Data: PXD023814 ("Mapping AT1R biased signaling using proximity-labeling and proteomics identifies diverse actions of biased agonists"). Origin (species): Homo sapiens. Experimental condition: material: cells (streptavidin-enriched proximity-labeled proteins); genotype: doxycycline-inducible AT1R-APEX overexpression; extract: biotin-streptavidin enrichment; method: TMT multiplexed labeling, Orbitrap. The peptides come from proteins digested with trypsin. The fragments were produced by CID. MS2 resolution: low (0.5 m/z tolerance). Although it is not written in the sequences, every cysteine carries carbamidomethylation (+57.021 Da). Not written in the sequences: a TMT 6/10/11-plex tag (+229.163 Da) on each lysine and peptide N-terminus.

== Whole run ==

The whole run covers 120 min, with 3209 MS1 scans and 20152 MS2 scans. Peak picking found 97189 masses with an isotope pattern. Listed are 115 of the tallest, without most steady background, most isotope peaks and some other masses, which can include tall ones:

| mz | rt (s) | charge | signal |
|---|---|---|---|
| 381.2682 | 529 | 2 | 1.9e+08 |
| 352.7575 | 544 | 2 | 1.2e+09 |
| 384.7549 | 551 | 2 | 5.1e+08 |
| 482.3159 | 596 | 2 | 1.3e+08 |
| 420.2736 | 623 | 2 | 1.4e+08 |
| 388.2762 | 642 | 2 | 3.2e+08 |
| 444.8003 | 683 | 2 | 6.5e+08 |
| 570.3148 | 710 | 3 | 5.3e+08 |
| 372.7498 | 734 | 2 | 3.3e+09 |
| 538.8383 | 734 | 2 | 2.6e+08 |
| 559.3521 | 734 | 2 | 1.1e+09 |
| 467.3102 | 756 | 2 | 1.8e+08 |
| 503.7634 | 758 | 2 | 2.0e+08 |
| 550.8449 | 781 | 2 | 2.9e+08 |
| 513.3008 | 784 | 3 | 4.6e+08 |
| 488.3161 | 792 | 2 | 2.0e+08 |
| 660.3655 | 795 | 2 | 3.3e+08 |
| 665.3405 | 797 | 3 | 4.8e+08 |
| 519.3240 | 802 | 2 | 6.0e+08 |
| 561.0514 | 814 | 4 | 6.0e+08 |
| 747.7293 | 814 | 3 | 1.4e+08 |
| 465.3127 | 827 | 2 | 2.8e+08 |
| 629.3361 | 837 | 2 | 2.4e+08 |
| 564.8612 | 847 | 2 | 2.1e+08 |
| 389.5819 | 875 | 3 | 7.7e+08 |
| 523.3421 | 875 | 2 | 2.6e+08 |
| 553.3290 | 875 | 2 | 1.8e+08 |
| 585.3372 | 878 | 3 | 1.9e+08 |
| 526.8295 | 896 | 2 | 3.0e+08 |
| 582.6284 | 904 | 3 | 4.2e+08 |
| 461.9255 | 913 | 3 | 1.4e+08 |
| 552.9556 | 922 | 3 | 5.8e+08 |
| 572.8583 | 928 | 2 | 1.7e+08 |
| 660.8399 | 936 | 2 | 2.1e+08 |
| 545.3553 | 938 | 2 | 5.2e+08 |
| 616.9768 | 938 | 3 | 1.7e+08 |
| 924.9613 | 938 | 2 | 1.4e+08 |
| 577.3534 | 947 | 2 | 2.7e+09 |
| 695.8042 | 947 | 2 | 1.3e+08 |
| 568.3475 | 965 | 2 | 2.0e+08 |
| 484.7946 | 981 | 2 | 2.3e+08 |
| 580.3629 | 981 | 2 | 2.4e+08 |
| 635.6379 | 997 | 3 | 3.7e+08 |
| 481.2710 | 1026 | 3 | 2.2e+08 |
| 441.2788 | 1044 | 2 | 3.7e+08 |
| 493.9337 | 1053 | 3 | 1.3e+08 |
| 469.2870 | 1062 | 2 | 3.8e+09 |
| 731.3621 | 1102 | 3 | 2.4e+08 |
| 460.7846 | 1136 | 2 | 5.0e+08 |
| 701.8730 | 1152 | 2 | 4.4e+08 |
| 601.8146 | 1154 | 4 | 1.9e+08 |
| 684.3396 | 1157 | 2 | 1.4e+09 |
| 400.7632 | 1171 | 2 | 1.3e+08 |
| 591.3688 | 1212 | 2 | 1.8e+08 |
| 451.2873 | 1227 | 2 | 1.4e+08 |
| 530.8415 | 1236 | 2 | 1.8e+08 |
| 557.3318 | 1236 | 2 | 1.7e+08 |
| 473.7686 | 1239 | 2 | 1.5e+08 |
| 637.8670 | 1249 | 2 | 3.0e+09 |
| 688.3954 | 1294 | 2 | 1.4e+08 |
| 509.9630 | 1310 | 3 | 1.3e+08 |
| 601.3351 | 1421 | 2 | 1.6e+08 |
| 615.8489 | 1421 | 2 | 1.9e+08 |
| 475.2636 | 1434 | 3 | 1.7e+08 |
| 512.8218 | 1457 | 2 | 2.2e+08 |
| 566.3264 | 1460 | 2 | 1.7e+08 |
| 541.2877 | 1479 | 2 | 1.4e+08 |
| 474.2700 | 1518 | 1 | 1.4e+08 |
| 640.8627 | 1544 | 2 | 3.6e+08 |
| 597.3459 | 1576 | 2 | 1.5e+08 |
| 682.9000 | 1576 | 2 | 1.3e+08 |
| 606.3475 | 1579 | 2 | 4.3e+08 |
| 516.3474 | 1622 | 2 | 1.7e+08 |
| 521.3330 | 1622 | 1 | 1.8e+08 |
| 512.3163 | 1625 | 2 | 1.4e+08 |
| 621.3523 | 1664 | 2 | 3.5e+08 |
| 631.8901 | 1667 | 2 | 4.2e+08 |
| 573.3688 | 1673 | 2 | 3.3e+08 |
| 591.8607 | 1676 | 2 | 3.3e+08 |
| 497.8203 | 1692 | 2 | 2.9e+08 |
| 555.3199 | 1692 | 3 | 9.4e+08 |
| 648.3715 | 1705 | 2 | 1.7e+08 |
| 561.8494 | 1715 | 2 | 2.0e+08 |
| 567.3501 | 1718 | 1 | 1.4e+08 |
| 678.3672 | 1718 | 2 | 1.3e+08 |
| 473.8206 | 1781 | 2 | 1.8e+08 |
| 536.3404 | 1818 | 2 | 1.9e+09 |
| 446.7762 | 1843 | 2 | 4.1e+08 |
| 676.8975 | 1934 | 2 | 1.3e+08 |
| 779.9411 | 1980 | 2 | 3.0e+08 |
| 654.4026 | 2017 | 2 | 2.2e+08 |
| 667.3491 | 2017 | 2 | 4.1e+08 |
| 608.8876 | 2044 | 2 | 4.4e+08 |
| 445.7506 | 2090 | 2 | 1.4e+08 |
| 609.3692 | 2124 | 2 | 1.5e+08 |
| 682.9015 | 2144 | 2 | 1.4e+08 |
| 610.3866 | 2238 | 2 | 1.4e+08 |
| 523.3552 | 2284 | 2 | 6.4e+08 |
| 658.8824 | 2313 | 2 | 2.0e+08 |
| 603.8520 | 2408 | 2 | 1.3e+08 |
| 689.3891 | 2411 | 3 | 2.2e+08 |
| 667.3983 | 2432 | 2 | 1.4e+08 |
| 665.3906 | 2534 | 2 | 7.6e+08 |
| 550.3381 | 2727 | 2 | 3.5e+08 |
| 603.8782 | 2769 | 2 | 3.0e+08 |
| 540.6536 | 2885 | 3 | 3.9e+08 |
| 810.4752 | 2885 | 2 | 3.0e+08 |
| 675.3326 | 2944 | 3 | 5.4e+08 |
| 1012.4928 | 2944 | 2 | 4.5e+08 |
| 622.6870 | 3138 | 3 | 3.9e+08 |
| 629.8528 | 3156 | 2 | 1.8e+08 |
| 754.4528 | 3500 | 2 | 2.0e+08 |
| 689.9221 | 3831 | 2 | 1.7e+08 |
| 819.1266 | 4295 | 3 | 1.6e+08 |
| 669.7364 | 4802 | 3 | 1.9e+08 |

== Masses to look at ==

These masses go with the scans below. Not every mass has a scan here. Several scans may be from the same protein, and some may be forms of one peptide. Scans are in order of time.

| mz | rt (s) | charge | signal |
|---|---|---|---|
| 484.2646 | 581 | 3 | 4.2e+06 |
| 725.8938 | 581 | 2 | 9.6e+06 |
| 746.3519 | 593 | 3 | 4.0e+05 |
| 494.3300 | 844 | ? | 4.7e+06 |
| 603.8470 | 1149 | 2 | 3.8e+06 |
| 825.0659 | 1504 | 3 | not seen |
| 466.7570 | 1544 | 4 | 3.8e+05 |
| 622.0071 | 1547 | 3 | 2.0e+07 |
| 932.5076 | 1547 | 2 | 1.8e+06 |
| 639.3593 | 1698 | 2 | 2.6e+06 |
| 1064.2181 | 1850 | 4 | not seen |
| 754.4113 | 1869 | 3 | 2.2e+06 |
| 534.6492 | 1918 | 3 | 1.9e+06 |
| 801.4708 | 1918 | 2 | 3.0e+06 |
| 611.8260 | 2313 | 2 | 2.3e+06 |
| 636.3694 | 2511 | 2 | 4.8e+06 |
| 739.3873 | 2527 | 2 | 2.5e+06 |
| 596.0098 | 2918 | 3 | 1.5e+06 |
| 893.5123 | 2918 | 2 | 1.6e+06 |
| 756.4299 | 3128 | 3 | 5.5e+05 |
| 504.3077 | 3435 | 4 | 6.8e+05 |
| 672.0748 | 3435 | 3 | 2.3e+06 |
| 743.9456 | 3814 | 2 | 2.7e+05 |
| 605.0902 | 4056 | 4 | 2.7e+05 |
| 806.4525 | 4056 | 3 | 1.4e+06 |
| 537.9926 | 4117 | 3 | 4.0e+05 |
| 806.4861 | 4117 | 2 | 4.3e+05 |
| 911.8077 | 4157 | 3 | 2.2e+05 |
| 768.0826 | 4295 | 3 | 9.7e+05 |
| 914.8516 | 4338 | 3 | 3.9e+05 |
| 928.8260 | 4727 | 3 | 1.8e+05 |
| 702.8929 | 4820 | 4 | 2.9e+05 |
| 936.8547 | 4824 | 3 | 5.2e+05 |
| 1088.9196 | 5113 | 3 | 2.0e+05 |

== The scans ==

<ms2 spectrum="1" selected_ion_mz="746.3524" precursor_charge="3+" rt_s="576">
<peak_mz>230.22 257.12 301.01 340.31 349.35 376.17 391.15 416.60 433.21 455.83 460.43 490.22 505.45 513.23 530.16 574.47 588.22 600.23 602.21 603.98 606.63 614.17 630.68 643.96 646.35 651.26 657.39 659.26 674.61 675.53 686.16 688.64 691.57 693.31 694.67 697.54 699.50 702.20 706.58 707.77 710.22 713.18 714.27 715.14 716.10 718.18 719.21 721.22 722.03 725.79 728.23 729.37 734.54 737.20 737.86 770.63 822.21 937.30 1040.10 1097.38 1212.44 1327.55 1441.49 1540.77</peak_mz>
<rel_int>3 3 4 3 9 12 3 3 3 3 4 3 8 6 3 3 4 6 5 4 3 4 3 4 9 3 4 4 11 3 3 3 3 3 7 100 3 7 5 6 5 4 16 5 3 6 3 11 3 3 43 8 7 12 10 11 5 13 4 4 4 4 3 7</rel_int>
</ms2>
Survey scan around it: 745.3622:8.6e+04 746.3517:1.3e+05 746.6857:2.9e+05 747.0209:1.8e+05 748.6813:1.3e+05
Peak assignments:
y1: 376.17
y2: 513.23
y2(2+): 257.12
y3: 600.23
y4: 697.54
y4(2+): 349.35
y6(2+): 455.83
b6: 822.21
b7: 937.30
b8: 1097.38
b9: 1212.44
b9(2+): 606.63
b10: 1327.55
b11: 1441.49
b12(2+): 770.63
a5: 693.31
b5 or b11(2+): 721.22
Rank 1: STSSETDCN(+0.98)DNVPSHK - 0.98

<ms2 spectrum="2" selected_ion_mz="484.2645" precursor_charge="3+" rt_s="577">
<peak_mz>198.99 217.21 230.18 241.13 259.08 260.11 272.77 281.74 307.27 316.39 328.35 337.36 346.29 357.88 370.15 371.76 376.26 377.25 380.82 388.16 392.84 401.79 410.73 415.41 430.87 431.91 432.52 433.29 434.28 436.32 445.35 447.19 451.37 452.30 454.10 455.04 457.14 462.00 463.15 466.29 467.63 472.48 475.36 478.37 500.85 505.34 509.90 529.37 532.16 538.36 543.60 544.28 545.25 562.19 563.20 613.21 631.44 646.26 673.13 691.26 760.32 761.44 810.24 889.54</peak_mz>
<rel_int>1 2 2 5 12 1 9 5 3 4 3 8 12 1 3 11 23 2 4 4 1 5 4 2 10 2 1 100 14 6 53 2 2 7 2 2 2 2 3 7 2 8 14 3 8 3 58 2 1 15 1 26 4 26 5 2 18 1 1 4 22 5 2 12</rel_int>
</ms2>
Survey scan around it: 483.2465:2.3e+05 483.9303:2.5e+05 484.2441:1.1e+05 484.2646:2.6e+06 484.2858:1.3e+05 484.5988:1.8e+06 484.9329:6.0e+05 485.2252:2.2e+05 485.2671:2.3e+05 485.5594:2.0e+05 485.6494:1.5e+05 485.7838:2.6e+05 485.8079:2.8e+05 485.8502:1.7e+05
Peak assignments:
y1: 376.26
y2: 433.29
y2(2+): 217.21
y3: 562.19
y3(2+): 281.74
y4: 691.26
y4(2+): 346.29
y5(2+): 410.73
b3: 544.28
b4: 631.44
b4(2+): 316.39
b5: 760.32
b5(2+): 380.82
b6: 889.54
b7(2+): 509.90
b8(2+): 538.36
b5-H2O(2+): 371.76
b3(2+) or y3-H2O(2+): 272.77
b2 or b6(2+): 445.35
y1 M+1: 377.25
y2 M+1: 434.28
b3 M+1: 545.25
y3 M+1: 563.20
b5 M+1: 761.44
Rank 1: SQVSEEEGK - 0.99

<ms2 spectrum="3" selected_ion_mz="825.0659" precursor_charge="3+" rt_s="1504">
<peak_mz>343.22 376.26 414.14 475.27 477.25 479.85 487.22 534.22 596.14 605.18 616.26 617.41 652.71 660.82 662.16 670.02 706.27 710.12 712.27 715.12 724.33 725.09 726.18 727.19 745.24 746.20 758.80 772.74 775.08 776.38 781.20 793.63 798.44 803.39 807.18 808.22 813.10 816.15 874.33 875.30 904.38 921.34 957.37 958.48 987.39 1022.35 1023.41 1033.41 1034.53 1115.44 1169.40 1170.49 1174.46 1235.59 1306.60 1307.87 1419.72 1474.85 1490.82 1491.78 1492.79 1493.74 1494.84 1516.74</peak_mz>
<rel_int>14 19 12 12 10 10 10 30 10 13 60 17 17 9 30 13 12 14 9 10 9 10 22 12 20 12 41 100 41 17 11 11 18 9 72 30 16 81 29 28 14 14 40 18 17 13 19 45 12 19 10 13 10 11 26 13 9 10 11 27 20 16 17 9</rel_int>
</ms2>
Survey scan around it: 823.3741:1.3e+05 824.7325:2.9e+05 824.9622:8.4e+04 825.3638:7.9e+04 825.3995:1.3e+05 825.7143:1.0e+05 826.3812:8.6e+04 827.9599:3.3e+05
Peak assignments:
y6: 662.16
y9: 921.34
y10: 1022.35
y13(2+): 652.71
y14(2+): 710.12
y15(2+): 758.80
b3: 487.22
b7: 957.37
b9: 1169.40
b12(2+): 726.18
b13(2+): 776.38
y9-NH3: 904.38
b7 M+1: 958.48
Rank 1: DAANNNQPDPALTSGDETSLGR with an M+1 precursor - 0.85; else something else - 0.15

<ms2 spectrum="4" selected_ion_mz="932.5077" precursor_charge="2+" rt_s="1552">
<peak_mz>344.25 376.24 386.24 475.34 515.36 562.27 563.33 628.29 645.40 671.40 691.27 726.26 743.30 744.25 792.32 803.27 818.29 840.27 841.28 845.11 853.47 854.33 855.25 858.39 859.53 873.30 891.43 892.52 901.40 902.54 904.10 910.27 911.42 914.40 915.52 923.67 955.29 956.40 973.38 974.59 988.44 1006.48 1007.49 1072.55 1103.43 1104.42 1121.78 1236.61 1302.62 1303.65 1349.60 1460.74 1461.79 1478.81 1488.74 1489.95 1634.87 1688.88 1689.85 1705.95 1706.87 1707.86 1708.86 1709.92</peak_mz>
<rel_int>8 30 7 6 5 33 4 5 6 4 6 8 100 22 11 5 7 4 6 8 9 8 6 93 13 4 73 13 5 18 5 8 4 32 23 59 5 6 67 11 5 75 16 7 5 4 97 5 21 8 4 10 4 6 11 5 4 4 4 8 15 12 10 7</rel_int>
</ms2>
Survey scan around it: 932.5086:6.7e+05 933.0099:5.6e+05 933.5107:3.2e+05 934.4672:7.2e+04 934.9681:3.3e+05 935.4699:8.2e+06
Peak assignments:
y1: 376.24
y2: 475.34
y3: 562.27
y4: 691.27
y5: 792.32
y6: 891.43
y7: 1006.48
y9: 1236.61
y10: 1349.60
y11: 1478.81
b1: 386.24
b2: 515.36
b3: 628.29
b4: 743.30
b5: 858.39
b6: 973.38
b7: 1072.55
b9: 1302.62
b11: 1488.74
y7-H2O: 988.44
y8-H2O: 1103.43
b4-NH3: 726.26
b5-H2O: 840.27
b5-NH3: 841.28
b6-H2O: 955.29
b6-NH3: 956.40
y11-H2O or a11: 1460.74
precursor-H2O(2+): 923.67
y3 M+1: 563.33
b4 M+1: 744.25
b5 M+1: 859.53
y6 M+1: 892.52
y7 M+1: 1007.49
b9 M+1: 1303.65
Rank 1: RELDDDVTESVK - 0.99

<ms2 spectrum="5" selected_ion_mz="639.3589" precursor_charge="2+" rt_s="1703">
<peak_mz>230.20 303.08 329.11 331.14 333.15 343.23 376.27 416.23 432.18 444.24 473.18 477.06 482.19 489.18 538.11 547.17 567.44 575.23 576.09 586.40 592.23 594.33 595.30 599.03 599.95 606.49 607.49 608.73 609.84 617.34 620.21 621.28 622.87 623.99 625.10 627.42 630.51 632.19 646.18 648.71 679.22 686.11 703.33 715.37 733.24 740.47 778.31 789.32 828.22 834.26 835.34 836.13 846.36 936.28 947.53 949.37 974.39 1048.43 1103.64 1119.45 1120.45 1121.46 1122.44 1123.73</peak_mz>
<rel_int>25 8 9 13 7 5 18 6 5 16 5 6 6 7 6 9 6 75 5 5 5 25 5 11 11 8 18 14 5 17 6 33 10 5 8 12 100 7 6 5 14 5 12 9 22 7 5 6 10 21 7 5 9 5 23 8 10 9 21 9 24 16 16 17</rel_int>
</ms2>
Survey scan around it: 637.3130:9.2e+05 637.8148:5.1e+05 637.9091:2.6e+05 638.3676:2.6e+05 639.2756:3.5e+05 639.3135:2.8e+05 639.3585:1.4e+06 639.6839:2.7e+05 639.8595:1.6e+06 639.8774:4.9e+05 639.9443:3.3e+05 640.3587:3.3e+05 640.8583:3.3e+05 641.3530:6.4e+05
Peak assignments:
y3: 432.18
y5: 632.19
y6: 703.33
y7: 834.26
y8: 947.53
b1: 331.14
b2: 444.24
b3: 575.23
b4: 646.18
b5: 733.24
b6: 846.36
b7: 974.39
b8: 1103.64
b5-H2O: 715.37
a1: 303.08
a2: 416.23
a3: 547.17
precursor-H2O(2+): 630.51
b3 M+1: 576.09
y7 M+1: 835.34
Rank 1: TIMASIQER - 0.99

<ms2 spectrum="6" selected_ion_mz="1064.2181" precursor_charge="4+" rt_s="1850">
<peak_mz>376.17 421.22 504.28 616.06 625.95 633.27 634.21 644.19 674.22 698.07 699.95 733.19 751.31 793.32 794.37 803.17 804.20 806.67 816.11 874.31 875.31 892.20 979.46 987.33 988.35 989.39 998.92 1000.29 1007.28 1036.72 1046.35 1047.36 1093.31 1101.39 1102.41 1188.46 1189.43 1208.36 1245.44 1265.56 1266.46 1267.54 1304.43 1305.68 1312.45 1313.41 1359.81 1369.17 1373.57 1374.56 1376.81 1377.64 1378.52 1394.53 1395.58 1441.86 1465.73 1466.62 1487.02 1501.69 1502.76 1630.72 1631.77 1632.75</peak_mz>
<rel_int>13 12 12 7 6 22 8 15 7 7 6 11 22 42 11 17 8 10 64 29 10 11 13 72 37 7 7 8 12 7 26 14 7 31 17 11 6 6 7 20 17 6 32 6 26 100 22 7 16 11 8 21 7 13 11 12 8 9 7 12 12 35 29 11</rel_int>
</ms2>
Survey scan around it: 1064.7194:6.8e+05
Peak assignments:
y1: 376.17
y2: 504.28
y3: 633.27
y4: 793.32
y5: 979.46
y6: 1093.31
y7: 1208.36
y8: 1265.56
y9: 1394.53
y9(2+): 698.07
y10: 1465.73
y10(2+): 733.19
y20(2+): 1312.45
b4: 674.22
b5: 803.17
b6: 874.31
b7: 987.33
b8: 1101.39
b9: 1188.46
b10: 1245.44
b11: 1373.57
b12: 1501.69
b12(2+): 751.31
b13: 1630.72
b13(2+): 816.11
b22(2+): 1359.81
y3 M+1: 634.21
y4 M+1: 794.37
b5 M+1: 804.20
b6 M+1: 875.31
b7 M+1: 988.35
b8 M+1: 1102.41
b9 M+1: 1189.43
y8 M+1: 1266.46
b11 M+1: 1374.56
y9 M+1: 1395.58
y10 M+1: 1466.62
b12 M+1: 1502.76
b13 M+1: 1631.77
Rank 1: EEGEEAINSGQQEPQQEESCQTAAEGDNWCEQK - 0.99

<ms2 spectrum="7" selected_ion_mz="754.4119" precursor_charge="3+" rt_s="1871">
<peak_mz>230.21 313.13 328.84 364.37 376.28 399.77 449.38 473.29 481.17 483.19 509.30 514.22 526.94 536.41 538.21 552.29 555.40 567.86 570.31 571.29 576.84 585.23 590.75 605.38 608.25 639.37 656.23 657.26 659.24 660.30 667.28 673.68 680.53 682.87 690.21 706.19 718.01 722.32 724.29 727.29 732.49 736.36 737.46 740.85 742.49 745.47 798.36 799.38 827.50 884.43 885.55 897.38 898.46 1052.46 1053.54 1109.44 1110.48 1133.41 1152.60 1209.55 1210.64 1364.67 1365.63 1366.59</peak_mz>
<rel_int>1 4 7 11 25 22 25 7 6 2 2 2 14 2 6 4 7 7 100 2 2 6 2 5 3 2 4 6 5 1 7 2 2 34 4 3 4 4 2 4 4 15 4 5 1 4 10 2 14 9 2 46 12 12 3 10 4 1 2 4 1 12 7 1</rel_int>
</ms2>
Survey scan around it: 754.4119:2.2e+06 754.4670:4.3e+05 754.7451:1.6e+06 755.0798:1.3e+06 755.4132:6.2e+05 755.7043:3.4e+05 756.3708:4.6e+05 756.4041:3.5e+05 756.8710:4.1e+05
Peak assignments:
y7: 659.24
y9: 827.50
y10: 884.43
y12: 1052.46
y12(2+): 526.94
y13: 1109.44
y13(2+): 555.40
y16: 1364.67
y16(2+): 682.87
y17(2+): 732.49
b4: 514.22
b5: 585.23
b6: 656.23
b7: 727.29
b7(2+): 364.37
b8: 798.36
b8(2+): 399.77
b9: 897.38
b9(2+): 449.38
b12: 1152.60
b13: 1209.55
b13(2+): 605.38
b16(2+): 718.01
b12-H2O(2+): 567.86
y7 M+1: 660.30
b8 M+1: 799.38
y10 M+1: 885.55
b9 M+1: 898.46
y13 M+1: 1110.48
b13 M+1: 1210.64
y16 M+1: 1365.63
Rank 1: AAAAAAAAVPSAGPAGPAPTSAAGR - 0.99

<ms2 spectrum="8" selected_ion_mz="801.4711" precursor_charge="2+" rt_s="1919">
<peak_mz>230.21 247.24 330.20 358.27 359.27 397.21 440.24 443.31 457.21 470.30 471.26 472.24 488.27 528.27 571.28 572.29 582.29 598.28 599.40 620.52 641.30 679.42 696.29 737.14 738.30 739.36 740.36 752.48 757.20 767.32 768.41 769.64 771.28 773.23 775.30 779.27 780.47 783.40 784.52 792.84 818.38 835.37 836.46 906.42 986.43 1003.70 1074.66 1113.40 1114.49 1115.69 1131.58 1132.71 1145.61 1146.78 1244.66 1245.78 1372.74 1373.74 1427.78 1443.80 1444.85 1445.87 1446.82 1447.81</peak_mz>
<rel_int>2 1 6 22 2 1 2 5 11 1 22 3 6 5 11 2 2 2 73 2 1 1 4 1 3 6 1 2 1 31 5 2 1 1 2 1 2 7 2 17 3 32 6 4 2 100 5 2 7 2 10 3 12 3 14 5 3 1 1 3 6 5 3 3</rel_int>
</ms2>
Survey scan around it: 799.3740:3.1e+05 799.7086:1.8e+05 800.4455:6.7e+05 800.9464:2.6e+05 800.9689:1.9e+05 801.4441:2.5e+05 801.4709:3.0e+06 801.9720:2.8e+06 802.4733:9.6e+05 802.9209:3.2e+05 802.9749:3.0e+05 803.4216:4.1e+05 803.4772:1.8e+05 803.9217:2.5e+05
Peak assignments:
y4: 457.21
y5: 528.27
y7: 738.30
y8: 835.37
y9: 906.42
y10: 1003.70
y11: 1131.58
y12: 1244.66
b1: 358.27
b2: 471.26
b3: 599.40
b4: 696.29
b5: 767.32
b8: 1074.66
b9: 1145.61
b12: 1427.78
y4-NH3: 440.24
y8-NH3: 818.38
y11-NH3: 1114.49
b3-NH3: 582.29
a1: 330.20
a2: 443.31
a3: 571.28
a5: 739.36
b1 M+1: 359.27
b2 M+1: 472.24
b5 M+1: 768.41
y11 M+1: 1132.71
b9 M+1: 1146.78
y12 M+1: 1245.78
Rank 1: QLQPAPPLAPQGR - 0.99

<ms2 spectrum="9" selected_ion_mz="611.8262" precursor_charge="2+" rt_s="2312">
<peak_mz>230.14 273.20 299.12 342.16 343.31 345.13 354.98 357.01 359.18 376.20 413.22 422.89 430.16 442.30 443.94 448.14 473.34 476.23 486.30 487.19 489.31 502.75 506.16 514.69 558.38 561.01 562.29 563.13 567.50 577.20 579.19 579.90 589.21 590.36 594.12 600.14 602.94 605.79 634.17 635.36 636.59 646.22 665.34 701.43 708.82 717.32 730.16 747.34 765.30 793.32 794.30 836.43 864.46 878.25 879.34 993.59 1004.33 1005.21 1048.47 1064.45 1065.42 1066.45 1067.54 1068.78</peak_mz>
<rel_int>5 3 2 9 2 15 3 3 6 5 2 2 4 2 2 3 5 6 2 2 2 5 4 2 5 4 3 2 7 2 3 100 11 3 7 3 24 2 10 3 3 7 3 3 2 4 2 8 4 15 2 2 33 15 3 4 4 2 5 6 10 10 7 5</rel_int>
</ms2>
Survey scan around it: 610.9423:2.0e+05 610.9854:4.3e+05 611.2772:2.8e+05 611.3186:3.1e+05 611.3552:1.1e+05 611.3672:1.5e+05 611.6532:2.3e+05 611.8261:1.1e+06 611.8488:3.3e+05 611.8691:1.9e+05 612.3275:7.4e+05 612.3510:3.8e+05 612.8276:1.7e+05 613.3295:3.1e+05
Peak assignments:
y3: 359.18
y4: 430.16
y5: 577.20
y6: 634.17
y7: 747.34
y8: 878.25
b1: 345.13
b2: 476.23
b3: 589.21
b4: 646.22
b5: 793.32
b6: 864.46
b8: 1048.47
y3-NH3: 342.16
y4-NH3: 413.22
a2: 448.14
precursor-H2O(2+): 602.94
b3 M+1: 590.36
y6 M+1: 635.36
b5 M+1: 794.30
y8 M+1: 879.34
Rank 1: DMLGFAPSR - 0.99

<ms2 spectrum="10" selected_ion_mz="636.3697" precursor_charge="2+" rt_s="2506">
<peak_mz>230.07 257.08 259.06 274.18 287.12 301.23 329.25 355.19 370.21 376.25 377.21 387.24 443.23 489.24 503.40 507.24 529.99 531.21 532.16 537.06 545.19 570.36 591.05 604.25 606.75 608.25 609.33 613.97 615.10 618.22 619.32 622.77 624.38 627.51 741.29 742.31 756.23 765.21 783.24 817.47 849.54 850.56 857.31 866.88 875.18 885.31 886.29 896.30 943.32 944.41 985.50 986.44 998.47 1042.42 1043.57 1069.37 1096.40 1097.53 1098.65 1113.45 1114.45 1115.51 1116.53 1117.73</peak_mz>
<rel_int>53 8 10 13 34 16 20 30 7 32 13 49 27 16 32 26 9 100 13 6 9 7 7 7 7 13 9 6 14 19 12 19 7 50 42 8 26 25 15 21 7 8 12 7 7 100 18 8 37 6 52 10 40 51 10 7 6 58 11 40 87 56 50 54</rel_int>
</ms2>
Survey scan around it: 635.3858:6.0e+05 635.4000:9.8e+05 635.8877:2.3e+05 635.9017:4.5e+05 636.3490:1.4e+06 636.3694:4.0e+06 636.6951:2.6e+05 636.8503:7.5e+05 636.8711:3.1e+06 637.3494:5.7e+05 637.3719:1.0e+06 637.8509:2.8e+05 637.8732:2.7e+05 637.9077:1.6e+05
Peak assignments:
y2: 274.18
y3: 387.24
y6: 741.29
y8: 985.50
b1: 287.12
b3: 531.21
b5: 756.23
b6: 885.31
b7: 998.47
b8: 1097.53
y2-NH3: 257.08
y3-NH3: 370.21
a1 or y4(2+): 259.06
precursor-H2O(2+): 627.51
b3 M+1: 532.16
y6 M+1: 742.31
b6 M+1: 886.29
y8 M+1: 986.44
b8 M+1: 1098.65
Rank 1: GPFPQELVR - 0.85; else something else - 0.15

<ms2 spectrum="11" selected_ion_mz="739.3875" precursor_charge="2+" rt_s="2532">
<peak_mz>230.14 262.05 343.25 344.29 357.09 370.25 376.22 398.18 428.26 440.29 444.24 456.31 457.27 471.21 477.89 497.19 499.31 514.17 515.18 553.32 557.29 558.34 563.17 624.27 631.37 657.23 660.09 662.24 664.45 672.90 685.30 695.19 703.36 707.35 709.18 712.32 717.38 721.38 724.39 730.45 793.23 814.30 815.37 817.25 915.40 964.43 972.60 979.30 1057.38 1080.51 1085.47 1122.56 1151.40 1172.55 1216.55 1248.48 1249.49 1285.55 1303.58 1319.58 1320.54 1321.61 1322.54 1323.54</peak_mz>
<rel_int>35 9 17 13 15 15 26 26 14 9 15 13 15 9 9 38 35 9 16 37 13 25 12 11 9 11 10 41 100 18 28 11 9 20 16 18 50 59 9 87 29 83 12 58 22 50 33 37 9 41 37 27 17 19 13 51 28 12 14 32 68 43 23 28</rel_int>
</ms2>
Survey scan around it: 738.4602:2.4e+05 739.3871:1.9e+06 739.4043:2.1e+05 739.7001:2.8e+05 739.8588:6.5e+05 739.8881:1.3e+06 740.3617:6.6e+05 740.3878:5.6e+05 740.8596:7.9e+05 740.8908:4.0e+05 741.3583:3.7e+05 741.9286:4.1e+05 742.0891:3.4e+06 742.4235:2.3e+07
Peak assignments:
y5: 563.17
y6: 664.45
y7: 793.23
y8: 979.30
y9: 1080.51
y10: 1151.40
b2: 398.18
b3: 499.31
b4: 685.30
b5: 814.30
b6: 915.40
b7: 972.60
b8: 1085.47
b9: 1172.55
b10: 1303.58
b10-H2O: 1285.55
a2: 370.25
a3: 471.21
a4: 657.23
precursor-H2O(2+): 730.45
b5 M+1: 815.37
Rank 1: PATWETGISMR - 0.99

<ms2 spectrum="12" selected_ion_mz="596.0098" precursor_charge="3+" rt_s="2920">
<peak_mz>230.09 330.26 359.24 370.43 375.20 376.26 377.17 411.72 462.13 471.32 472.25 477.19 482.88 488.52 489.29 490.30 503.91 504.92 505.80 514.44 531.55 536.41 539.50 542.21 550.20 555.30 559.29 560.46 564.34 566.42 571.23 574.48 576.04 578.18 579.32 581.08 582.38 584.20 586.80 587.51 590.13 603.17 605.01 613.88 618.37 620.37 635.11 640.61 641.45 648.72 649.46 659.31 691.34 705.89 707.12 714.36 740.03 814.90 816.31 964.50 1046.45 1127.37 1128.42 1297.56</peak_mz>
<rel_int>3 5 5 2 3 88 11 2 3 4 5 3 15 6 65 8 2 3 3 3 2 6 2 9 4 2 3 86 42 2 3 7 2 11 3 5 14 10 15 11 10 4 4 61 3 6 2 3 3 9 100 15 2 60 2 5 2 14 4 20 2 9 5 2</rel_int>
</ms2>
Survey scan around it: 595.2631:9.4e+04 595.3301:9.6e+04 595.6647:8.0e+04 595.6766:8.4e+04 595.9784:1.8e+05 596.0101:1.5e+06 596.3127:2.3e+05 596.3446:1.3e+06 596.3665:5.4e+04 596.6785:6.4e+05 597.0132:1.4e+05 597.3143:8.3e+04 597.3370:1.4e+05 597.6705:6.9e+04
Peak assignments:
y1: 376.26
y2: 489.29
y3: 560.46
y4: 659.31
y4(2+): 330.26
y5(2+): 411.72
y8(2+): 584.20
b3: 620.37
b6: 964.50
b6(2+): 482.88
b7: 1127.37
b7(2+): 564.34
b8(2+): 613.88
b9: 1297.56
b9(2+): 649.46
b10(2+): 705.89
y1-NH3: 359.24
y2-H2O: 471.32
y4-H2O: 641.45
precursor-H2O(3+): 590.13
y1 M+1: 377.17
y2 M+1: 490.30
b7 M+1: 1128.42
Rank 1: NLYTNEYVAIK - 0.99

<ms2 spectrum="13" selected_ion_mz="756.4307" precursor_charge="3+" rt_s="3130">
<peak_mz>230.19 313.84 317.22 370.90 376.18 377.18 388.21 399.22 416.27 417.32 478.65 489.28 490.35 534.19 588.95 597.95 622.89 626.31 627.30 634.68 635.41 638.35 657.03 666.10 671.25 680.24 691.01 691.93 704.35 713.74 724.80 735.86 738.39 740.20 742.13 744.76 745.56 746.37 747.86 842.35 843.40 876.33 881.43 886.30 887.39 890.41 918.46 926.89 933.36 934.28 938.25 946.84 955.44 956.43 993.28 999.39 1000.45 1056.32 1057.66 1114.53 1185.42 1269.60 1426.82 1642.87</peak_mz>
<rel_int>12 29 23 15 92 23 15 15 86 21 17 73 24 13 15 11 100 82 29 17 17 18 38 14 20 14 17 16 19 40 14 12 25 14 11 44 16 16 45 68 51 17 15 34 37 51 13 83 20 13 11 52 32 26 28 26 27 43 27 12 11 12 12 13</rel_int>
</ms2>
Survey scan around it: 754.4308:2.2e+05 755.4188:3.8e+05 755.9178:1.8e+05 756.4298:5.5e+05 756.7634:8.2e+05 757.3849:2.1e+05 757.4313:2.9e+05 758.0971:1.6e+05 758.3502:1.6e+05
Peak assignments:
y1: 376.18
y2: 489.28
y3: 626.31
y3(2+): 313.84
y5: 842.35
y6: 955.44
y9(2+): 634.68
y15(2+): 926.89
b1: 317.22
b2: 416.27
b5: 671.25
b7: 886.30
b8: 999.39
b9: 1056.32
b11(2+): 657.03
b12(2+): 713.74
b15(2+): 890.41
b16(2+): 946.84
y4-NH3: 738.39
b6-H2O: 740.20
b12-H2O(2+): 704.35
b13-H2O(2+): 747.86
a2: 388.21
y1 M+1: 377.18
b2 M+1: 417.32
y2 M+1: 490.35
y3 M+1: 627.30
Rank 1: SVPGTSQLGQQLSEHLK - 0.99

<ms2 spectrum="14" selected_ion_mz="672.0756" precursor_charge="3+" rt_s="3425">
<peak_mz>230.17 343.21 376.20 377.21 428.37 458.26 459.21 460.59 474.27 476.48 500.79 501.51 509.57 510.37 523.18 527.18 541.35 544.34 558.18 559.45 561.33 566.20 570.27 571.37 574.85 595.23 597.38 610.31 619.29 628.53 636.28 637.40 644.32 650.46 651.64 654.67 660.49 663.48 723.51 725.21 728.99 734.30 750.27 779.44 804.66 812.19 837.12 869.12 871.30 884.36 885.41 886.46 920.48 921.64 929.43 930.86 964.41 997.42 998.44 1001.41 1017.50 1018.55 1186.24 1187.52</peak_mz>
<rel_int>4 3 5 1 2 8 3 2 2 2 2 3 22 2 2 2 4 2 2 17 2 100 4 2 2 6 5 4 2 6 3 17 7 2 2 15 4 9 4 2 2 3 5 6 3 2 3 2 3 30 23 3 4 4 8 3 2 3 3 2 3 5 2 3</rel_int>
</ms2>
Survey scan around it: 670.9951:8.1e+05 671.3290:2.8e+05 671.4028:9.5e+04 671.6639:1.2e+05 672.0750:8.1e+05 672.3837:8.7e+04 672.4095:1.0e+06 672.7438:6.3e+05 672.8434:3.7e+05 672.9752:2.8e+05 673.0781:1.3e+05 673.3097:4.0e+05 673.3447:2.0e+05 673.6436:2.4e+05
Peak assignments:
y1: 376.20
y3: 570.27
y6: 920.48
y7: 1017.50
y7(2+): 509.57
y8(2+): 566.20
b1: 343.21
b2: 458.26
b3: 559.45
b6: 884.36
b7: 997.42
y1 M+1: 377.21
b2 M+1: 459.21
Rank 1: LDTIPDIPPPRPPK - 0.99

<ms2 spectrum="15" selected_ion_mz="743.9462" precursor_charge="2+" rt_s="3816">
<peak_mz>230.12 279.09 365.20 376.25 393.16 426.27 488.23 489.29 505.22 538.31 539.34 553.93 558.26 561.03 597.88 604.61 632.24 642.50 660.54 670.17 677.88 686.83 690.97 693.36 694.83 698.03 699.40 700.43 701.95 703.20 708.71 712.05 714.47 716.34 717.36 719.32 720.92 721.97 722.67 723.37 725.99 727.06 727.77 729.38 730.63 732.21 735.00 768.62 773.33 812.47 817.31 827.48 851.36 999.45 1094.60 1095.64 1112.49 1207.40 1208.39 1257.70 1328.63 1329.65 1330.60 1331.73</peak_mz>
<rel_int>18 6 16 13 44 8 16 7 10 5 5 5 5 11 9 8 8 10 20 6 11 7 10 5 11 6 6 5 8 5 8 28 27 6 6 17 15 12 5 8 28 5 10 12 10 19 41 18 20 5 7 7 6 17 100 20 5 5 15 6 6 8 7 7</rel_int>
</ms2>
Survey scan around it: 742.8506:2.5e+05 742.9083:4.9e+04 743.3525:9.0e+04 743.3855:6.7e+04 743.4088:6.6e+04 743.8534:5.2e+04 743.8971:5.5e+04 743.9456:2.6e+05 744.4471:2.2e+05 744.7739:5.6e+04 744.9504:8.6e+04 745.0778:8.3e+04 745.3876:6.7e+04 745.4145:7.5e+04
Peak assignments:
y4: 488.23
y6: 714.47
y7: 827.48
y10: 1094.60
b1: 393.16
b3: 561.03
b4: 660.54
b5: 773.33
b7: 999.45
b8: 1112.49
b4-H2O: 642.50
a1: 365.20
a4: 632.24
precursor-H2O(2+): 735.00
y4 M+1: 489.29
y10 M+1: 1095.64
Rank 1: YPAVLPEITVR - 0.99

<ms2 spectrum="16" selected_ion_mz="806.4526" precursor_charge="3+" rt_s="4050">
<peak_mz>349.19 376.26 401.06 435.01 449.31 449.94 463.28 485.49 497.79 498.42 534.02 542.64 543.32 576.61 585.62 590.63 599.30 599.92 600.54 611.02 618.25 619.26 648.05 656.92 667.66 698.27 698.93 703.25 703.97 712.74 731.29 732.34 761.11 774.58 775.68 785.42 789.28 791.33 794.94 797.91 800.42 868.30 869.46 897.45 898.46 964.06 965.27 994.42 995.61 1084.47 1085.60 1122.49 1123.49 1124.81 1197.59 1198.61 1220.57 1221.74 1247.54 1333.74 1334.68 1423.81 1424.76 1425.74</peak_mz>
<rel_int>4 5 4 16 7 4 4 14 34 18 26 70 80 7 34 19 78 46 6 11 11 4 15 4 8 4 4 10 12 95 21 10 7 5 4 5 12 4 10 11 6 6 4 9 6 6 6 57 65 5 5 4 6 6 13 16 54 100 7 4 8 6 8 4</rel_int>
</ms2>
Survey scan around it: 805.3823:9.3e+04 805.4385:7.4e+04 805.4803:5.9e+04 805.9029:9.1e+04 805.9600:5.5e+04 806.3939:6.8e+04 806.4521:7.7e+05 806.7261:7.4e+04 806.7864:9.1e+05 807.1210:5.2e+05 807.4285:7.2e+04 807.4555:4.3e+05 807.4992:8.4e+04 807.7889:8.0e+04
Peak assignments:
y6: 703.25
y8: 897.45
y8(2+): 449.31
y9: 994.42
y9(2+): 497.79
y10: 1123.49
y11: 1220.57
y11(2+): 611.02
y12: 1333.74
b4: 618.25
b5: 731.29
b6: 868.30
b6(2+): 435.01
b7(2+): 485.49
b8: 1084.47
b8(2+): 542.64
b9: 1197.59
b9(2+): 599.30
b10(2+): 648.05
b11: 1423.81
b11(2+): 712.74
b4 M+1: 619.26
b5 M+1: 732.34
b6 M+1: 869.46
y8 M+1: 898.46
Rank 1: AVAFIHTDLPEPPPSLTVQR - 0.99

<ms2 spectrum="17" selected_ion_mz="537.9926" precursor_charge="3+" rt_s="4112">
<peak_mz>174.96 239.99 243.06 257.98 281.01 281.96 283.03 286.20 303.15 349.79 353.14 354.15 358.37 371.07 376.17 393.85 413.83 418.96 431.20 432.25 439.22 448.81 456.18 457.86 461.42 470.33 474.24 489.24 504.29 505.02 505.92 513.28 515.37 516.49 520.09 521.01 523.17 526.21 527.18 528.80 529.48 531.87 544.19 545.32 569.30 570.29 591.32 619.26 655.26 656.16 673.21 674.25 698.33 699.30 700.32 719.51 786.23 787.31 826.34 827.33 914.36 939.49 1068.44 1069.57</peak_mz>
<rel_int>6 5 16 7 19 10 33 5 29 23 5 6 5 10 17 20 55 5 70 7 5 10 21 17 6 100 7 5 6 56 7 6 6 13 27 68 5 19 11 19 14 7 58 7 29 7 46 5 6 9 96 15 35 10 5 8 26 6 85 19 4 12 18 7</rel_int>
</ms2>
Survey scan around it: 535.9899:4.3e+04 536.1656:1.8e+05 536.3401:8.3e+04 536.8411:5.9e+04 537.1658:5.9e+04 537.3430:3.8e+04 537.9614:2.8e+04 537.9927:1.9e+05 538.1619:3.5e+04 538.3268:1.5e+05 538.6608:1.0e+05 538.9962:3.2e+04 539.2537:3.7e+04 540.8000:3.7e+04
Peak assignments:
y1: 174.96
y2: 303.15
y3: 431.20
y4: 544.19
y5: 673.21
y6: 786.23
y6(2+): 393.85
y7: 914.36
y7(2+): 457.86
b2: 456.18
b3: 569.30
b4: 698.33
b4(2+): 349.79
b5: 826.34
b5(2+): 413.83
b6: 939.49
b6(2+): 470.33
b7: 1068.44
b8(2+): 591.32
b10(2+): 719.51
y5-NH3: 656.16
y7-H2O(2+): 448.81
y8-H2O(2+): 513.28
precursor-H2O(3+): 531.87
y3 M+1: 432.25
y4 M+1: 545.32
b3 M+1: 570.29
y5 M+1: 674.25
b4 M+1: 699.30
y6 M+1: 787.31
b5 M+1: 827.33
b7 M+1: 1069.57
Rank 1: LLLEQLEIQQR - 0.99

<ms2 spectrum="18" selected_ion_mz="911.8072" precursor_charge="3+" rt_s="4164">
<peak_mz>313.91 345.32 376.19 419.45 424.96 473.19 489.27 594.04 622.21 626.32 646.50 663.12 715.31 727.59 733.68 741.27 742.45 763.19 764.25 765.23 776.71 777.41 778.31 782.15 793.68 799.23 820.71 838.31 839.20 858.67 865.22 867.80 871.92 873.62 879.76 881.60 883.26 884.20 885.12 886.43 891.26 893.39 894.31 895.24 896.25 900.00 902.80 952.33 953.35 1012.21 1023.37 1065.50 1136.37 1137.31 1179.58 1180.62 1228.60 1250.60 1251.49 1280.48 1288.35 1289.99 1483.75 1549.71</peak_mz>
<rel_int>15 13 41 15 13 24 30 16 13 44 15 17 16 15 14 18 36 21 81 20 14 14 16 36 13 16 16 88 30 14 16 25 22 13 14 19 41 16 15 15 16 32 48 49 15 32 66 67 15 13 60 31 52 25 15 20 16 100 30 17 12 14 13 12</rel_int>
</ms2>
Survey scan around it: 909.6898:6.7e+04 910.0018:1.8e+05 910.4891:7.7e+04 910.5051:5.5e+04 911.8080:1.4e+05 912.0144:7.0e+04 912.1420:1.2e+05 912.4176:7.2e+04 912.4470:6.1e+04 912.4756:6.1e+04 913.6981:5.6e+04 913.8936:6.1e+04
Peak assignments:
y1: 376.19
y2: 489.27
y3: 626.32
y3(2+): 313.91
y4: 741.27
y5: 838.31
y6: 952.33
y7: 1065.50
y8: 1228.60
y11: 1483.75
y11(2+): 742.45
y12(2+): 799.23
b3: 622.21
b4: 782.15
b5: 895.24
b6: 1023.37
b7: 1136.37
b8: 1250.60
b13(2+): 891.26
b18(2+): 1179.58
b4-H2O: 764.25
y5 M+1: 839.20
b5 M+1: 896.25
y6 M+1: 953.35
b7 M+1: 1137.31
b8 M+1: 1251.49
Rank 1: DNYCLQINPASYINPDHLK - 0.99

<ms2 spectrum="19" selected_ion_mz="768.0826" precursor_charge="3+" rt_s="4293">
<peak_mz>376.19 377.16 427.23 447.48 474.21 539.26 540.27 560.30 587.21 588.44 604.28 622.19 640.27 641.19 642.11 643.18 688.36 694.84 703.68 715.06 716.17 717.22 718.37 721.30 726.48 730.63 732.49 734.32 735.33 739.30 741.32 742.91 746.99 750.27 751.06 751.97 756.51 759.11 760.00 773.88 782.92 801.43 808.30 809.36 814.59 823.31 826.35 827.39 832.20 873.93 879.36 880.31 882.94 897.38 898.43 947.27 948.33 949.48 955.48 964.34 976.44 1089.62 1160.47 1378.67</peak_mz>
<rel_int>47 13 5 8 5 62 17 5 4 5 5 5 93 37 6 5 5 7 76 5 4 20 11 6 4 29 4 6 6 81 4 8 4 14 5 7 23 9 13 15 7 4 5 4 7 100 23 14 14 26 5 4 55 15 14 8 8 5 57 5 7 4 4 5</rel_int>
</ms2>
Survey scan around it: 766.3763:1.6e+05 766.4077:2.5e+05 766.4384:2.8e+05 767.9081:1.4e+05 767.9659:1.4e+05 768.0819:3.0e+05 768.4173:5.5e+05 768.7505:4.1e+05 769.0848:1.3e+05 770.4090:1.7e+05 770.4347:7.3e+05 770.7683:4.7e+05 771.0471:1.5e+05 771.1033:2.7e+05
Peak assignments:
y1: 376.19
y2: 539.26
y3: 640.27
y4: 739.30
y5: 826.35
y6: 897.38
b3: 604.28
b4: 717.22
b6: 947.27
b11(2+): 703.68
b15(2+): 882.94
y3-H2O: 622.19
y4-H2O: 721.30
y5-H2O: 808.30
y6-H2O: 879.36
b3-NH3: 587.21
b9-H2O: 1160.47
b13-NH3(2+) or b13-H2O(2+): 773.88
b14(2+) or b5: 832.20
b15-NH3(2+) or b15-H2O(2+): 873.93
y2 M+1: 540.27
y3 M+1: 641.19
b4 M+1: 718.37
y5 M+1: 827.39
Rank 1: FNLIDDSSGNLASVTYK - 0.99

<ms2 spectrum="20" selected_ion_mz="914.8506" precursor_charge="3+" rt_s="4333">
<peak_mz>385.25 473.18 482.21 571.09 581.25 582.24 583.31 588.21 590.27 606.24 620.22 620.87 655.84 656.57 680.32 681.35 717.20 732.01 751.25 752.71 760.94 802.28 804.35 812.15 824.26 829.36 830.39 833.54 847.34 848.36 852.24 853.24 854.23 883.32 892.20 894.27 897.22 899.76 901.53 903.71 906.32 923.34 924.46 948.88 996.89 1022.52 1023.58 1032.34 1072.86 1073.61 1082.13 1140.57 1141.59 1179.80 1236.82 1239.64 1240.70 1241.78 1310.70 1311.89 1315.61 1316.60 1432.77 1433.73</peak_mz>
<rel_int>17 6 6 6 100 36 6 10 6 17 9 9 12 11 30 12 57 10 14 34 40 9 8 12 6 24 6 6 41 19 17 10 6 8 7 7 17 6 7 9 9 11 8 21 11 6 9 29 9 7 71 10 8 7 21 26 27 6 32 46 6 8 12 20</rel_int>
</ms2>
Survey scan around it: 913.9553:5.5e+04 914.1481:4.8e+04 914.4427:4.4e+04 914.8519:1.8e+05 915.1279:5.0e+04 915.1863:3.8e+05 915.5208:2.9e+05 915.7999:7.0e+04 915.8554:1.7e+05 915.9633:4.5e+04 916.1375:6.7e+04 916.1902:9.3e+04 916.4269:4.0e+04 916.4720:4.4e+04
Peak assignments:
y3: 385.25
y5: 581.25
y6: 680.32
y7: 751.25
y14: 1432.77
y14(2+): 717.20
y15(2+): 752.71
y16(2+): 802.28
y19(2+): 948.88
b6: 847.34
b9: 1140.57
b10: 1239.64
b11: 1310.70
b18(2+): 996.89
b19(2+): 1032.34
b22(2+): 1179.80
b6-H2O: 829.36
y5 M+1: 582.24
y6 M+1: 681.35
b6 M+1: 848.36
b9 M+1: 1141.59
Rank 1: SLQTTSPPVVAPGNENGLAVPVPLR - 0.90

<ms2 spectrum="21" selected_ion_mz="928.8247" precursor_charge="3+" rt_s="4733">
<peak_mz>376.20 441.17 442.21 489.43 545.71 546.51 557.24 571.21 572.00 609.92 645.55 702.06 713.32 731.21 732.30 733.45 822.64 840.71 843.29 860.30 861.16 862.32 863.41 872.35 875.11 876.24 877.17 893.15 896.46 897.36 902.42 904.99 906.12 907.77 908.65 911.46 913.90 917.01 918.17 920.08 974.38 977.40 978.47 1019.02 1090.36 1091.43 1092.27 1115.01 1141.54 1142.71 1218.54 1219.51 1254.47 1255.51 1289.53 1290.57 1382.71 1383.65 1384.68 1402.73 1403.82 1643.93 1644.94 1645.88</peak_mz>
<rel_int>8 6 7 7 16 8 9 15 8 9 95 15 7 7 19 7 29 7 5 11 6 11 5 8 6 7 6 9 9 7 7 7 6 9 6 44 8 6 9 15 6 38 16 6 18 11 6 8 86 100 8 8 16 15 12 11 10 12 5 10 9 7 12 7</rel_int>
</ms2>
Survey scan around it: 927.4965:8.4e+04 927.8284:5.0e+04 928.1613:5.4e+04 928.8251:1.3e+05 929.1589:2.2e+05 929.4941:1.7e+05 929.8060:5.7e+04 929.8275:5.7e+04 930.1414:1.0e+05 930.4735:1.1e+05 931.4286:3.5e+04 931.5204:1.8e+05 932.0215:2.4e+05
Peak assignments:
y3: 441.17
y5: 732.30
y6: 860.30
y9: 1141.54
y9(2+): 571.21
y10: 1254.47
y11: 1382.71
y19(2+): 1115.01
b2: 442.21
b3: 557.24
b5: 731.21
b6: 862.32
b7: 977.40
b8: 1090.36
b8(2+): 545.71
b9: 1218.54
b9(2+): 609.92
b10: 1289.53
b10(2+): 645.55
b11: 1402.73
b11(2+): 702.06
b13: 1643.93
b13(2+): 822.64
y6-NH3: 843.29
b5-H2O: 713.32
y5 M+1: 733.45
y6 M+1: 861.16
b6 M+1: 863.41
b7 M+1: 978.47
b8 M+1: 1091.43
y10 M+1: 1255.51
b10 M+1: 1290.57
b11 M+1: 1403.82
Rank 1: LVDSSMDIQAIQLPALQYQHER - 0.99

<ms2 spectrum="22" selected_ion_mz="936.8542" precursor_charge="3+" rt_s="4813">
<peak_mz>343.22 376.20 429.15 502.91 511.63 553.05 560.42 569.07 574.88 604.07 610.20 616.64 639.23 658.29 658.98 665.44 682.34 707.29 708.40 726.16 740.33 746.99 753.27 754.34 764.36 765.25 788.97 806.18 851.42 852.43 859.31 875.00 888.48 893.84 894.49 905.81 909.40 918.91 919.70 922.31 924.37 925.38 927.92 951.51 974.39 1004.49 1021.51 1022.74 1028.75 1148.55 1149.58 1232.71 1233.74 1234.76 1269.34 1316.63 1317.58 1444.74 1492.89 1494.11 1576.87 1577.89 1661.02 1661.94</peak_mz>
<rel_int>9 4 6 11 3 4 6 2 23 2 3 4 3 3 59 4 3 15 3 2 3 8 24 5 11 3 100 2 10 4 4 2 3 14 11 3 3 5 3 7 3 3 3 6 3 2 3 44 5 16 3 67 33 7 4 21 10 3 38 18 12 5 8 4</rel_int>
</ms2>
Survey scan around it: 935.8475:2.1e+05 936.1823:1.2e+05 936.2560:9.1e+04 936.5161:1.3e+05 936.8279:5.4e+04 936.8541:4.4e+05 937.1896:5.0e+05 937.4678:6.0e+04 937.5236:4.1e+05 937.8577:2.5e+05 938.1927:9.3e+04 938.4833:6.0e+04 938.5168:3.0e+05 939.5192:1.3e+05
Peak assignments:
y7: 707.29
y8: 764.36
y9: 851.42
y10: 922.31
y12: 1148.55
y12(2+): 574.88
y14: 1316.63
y14(2+): 658.98
y15(2+): 740.33
y16: 1576.87
y16(2+): 788.97
y18(2+): 893.84
y21(2+): 1028.75
b4: 682.34
b5: 753.27
b7: 951.51
b10: 1232.71
b12: 1492.89
b14: 1661.02
b24(2+): 1269.34
b8-H2O: 1004.49
y3 or b1: 343.22
b8 or b18(2+): 1022.74
y7 M+1: 708.40
b5 M+1: 754.34
y8 M+1: 765.25
y9 M+1: 852.43
y12 M+1: 1149.58
y14 M+1: 1317.58
y16 M+1: 1577.89
b14 M+1: 1661.94
Rank 1: LPELAPTAPLPYPAPEASGPPAVAPR - 0.99

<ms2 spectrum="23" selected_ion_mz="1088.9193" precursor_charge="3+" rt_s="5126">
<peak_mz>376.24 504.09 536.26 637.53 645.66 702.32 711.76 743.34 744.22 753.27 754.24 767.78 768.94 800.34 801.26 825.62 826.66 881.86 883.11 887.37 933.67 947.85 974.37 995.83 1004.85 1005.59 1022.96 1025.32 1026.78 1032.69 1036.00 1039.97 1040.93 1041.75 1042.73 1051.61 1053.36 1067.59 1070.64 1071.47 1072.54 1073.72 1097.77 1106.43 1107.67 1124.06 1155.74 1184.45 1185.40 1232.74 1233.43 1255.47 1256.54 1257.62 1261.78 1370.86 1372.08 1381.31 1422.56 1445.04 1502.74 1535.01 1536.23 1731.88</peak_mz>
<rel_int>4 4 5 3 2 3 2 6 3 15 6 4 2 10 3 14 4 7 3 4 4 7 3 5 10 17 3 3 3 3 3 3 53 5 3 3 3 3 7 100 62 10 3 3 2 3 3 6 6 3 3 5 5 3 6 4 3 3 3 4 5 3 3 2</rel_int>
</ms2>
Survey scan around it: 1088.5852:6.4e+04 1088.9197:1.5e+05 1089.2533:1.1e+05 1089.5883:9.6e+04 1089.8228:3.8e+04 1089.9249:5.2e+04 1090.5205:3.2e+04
Peak assignments:
y1: 376.24
y5: 743.34
y6: 800.34
y7: 887.37
y8: 974.37
y9: 1071.47
b5: 753.27
b8: 1106.43
b12(2+): 767.78
b13(2+): 825.62
b14(2+): 881.86
b16(2+): 1004.85
b17(2+): 1040.93
b21(2+): 1232.74
y5 M+1: 744.22
b5 M+1: 754.24
y6 M+1: 801.26
y9 M+1: 1072.54
Rank 1: EHGSLPQQTTLLDLMDALPSSGPAAQK with an M+1 precursor - 0.90

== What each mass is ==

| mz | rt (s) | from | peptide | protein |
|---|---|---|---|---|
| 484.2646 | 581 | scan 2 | SQVSEEEGK | EPB41 |
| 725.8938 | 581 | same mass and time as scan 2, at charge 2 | SQVSEEEGK | EPB41 |
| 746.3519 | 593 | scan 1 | STSSETDCN(+0.98)DNVPSHK | GAB1 |
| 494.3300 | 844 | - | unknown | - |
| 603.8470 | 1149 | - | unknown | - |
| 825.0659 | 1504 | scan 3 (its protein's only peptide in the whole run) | DAANNNQPDPALTSGDETSLGR with an M+1 precursor | CELSR3 (rests on one peptide) |
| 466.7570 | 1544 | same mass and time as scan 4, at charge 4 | RELDDDVTESVK | SLC6A15 |
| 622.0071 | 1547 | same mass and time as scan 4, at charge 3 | RELDDDVTESVK | SLC6A15 |
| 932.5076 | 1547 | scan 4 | RELDDDVTESVK | SLC6A15 |
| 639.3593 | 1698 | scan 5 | TIMASIQER | ZDHHC8 |
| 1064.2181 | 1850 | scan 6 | EEGEEAINSGQQEPQQEESCQTAAEGDNWCEQK | EPB41 |
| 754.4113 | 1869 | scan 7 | AAAAAAAAVPSAGPAGPAPTSAAGR | IRS2 |
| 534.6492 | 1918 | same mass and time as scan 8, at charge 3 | QLQPAPPLAPQGR | IRS2 |
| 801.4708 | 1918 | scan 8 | QLQPAPPLAPQGR | IRS2 |
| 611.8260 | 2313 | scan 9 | DMLGFAPSR | SLC6A15 |
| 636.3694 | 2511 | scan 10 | GPFPQELVR | CDH2 |
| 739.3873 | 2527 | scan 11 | PATWETGISMR | NRP1 |
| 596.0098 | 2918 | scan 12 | NLYTNEYVAIK | CSNK1G3 (or a close relative) |
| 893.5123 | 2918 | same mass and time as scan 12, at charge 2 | NLYTNEYVAIK | CSNK1G3 (or a close relative) |
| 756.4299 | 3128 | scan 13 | SVPGTSQLGQQLSEHLK | ABCA3 |
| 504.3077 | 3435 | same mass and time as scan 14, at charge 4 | LDTIPDIPPPRPPK | GAB1 |
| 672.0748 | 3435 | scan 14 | LDTIPDIPPPRPPK | GAB1 |
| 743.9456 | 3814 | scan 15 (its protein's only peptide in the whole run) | YPAVLPEITVR | RWDD2B (rests on one peptide) |
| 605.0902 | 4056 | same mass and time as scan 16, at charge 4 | AVAFIHTDLPEPPPSLTVQR | ZDHHC8 |
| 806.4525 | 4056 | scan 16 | AVAFIHTDLPEPPPSLTVQR | ZDHHC8 |
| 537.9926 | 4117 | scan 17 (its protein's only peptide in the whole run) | LLLEQLEIQQR | CEP89 (rests on one peptide) |
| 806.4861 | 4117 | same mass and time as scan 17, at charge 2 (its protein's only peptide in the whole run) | LLLEQLEIQQR | CEP89 (rests on one peptide) |
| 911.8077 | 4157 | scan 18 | DNYCLQINPASYINPDHLK | ITCH |
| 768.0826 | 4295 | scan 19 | FNLIDDSSGNLASVTYK | SLC6A15 |
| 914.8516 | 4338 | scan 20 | SLQTTSPPVVAPGNENGLAVPVPLR | STK10 |
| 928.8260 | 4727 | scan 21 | LVDSSMDIQAIQLPALQYQHER | ABCA3 |
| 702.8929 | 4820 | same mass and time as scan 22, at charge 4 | LPELAPTAPLPYPAPEASGPPAVAPR | VPS37B |
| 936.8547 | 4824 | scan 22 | LPELAPTAPLPYPAPEASGPPAVAPR | VPS37B |
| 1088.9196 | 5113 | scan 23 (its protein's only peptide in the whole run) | EHGSLPQQTTLLDLMDALPSSGPAAQK with an M+1 precursor | EPN2 (rests on one peptide) |

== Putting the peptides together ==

- Scans 1 and 14: 2 peptides of GRB2-associated-binding protein 1 (GAB1, Q13480). These scans cover residues 206-221 and 334-347 of its 694 residues.
- Scans 2 and 6: 2 peptides of Protein 4.1 (EPB41, P11171). These scans cover residues 20-52 and 92-100 of its 864 residues.
- Scans 4, 9 and 19: 3 peptides of Sodium-dependent neutral amino acid transporter B(0)AT2 (SLC6A15, Q9H2J7). These scans cover residues 10-21, 559-567 and 642-658 of its 730 residues.
- Scans 5 and 16: 2 peptides of Palmitoyltransferase ZDHHC8 (ZDHHC8, Q9ULC8). These scans cover residues 547-555 and 690-709 of its 765 residues.
- Scans 7 and 8: 2 peptides of Insulin receptor substrate 2 (IRS2, Q9Y4H2). These scans cover residues 694-718 and 1206-1218 of its 1338 residues.
- Scans 13 and 21: 2 peptides of Phospholipid-transporting ATPase ABCA3 (ABCA3, Q99758). These scans cover residues 842-863 and 971-987 of its 1704 residues.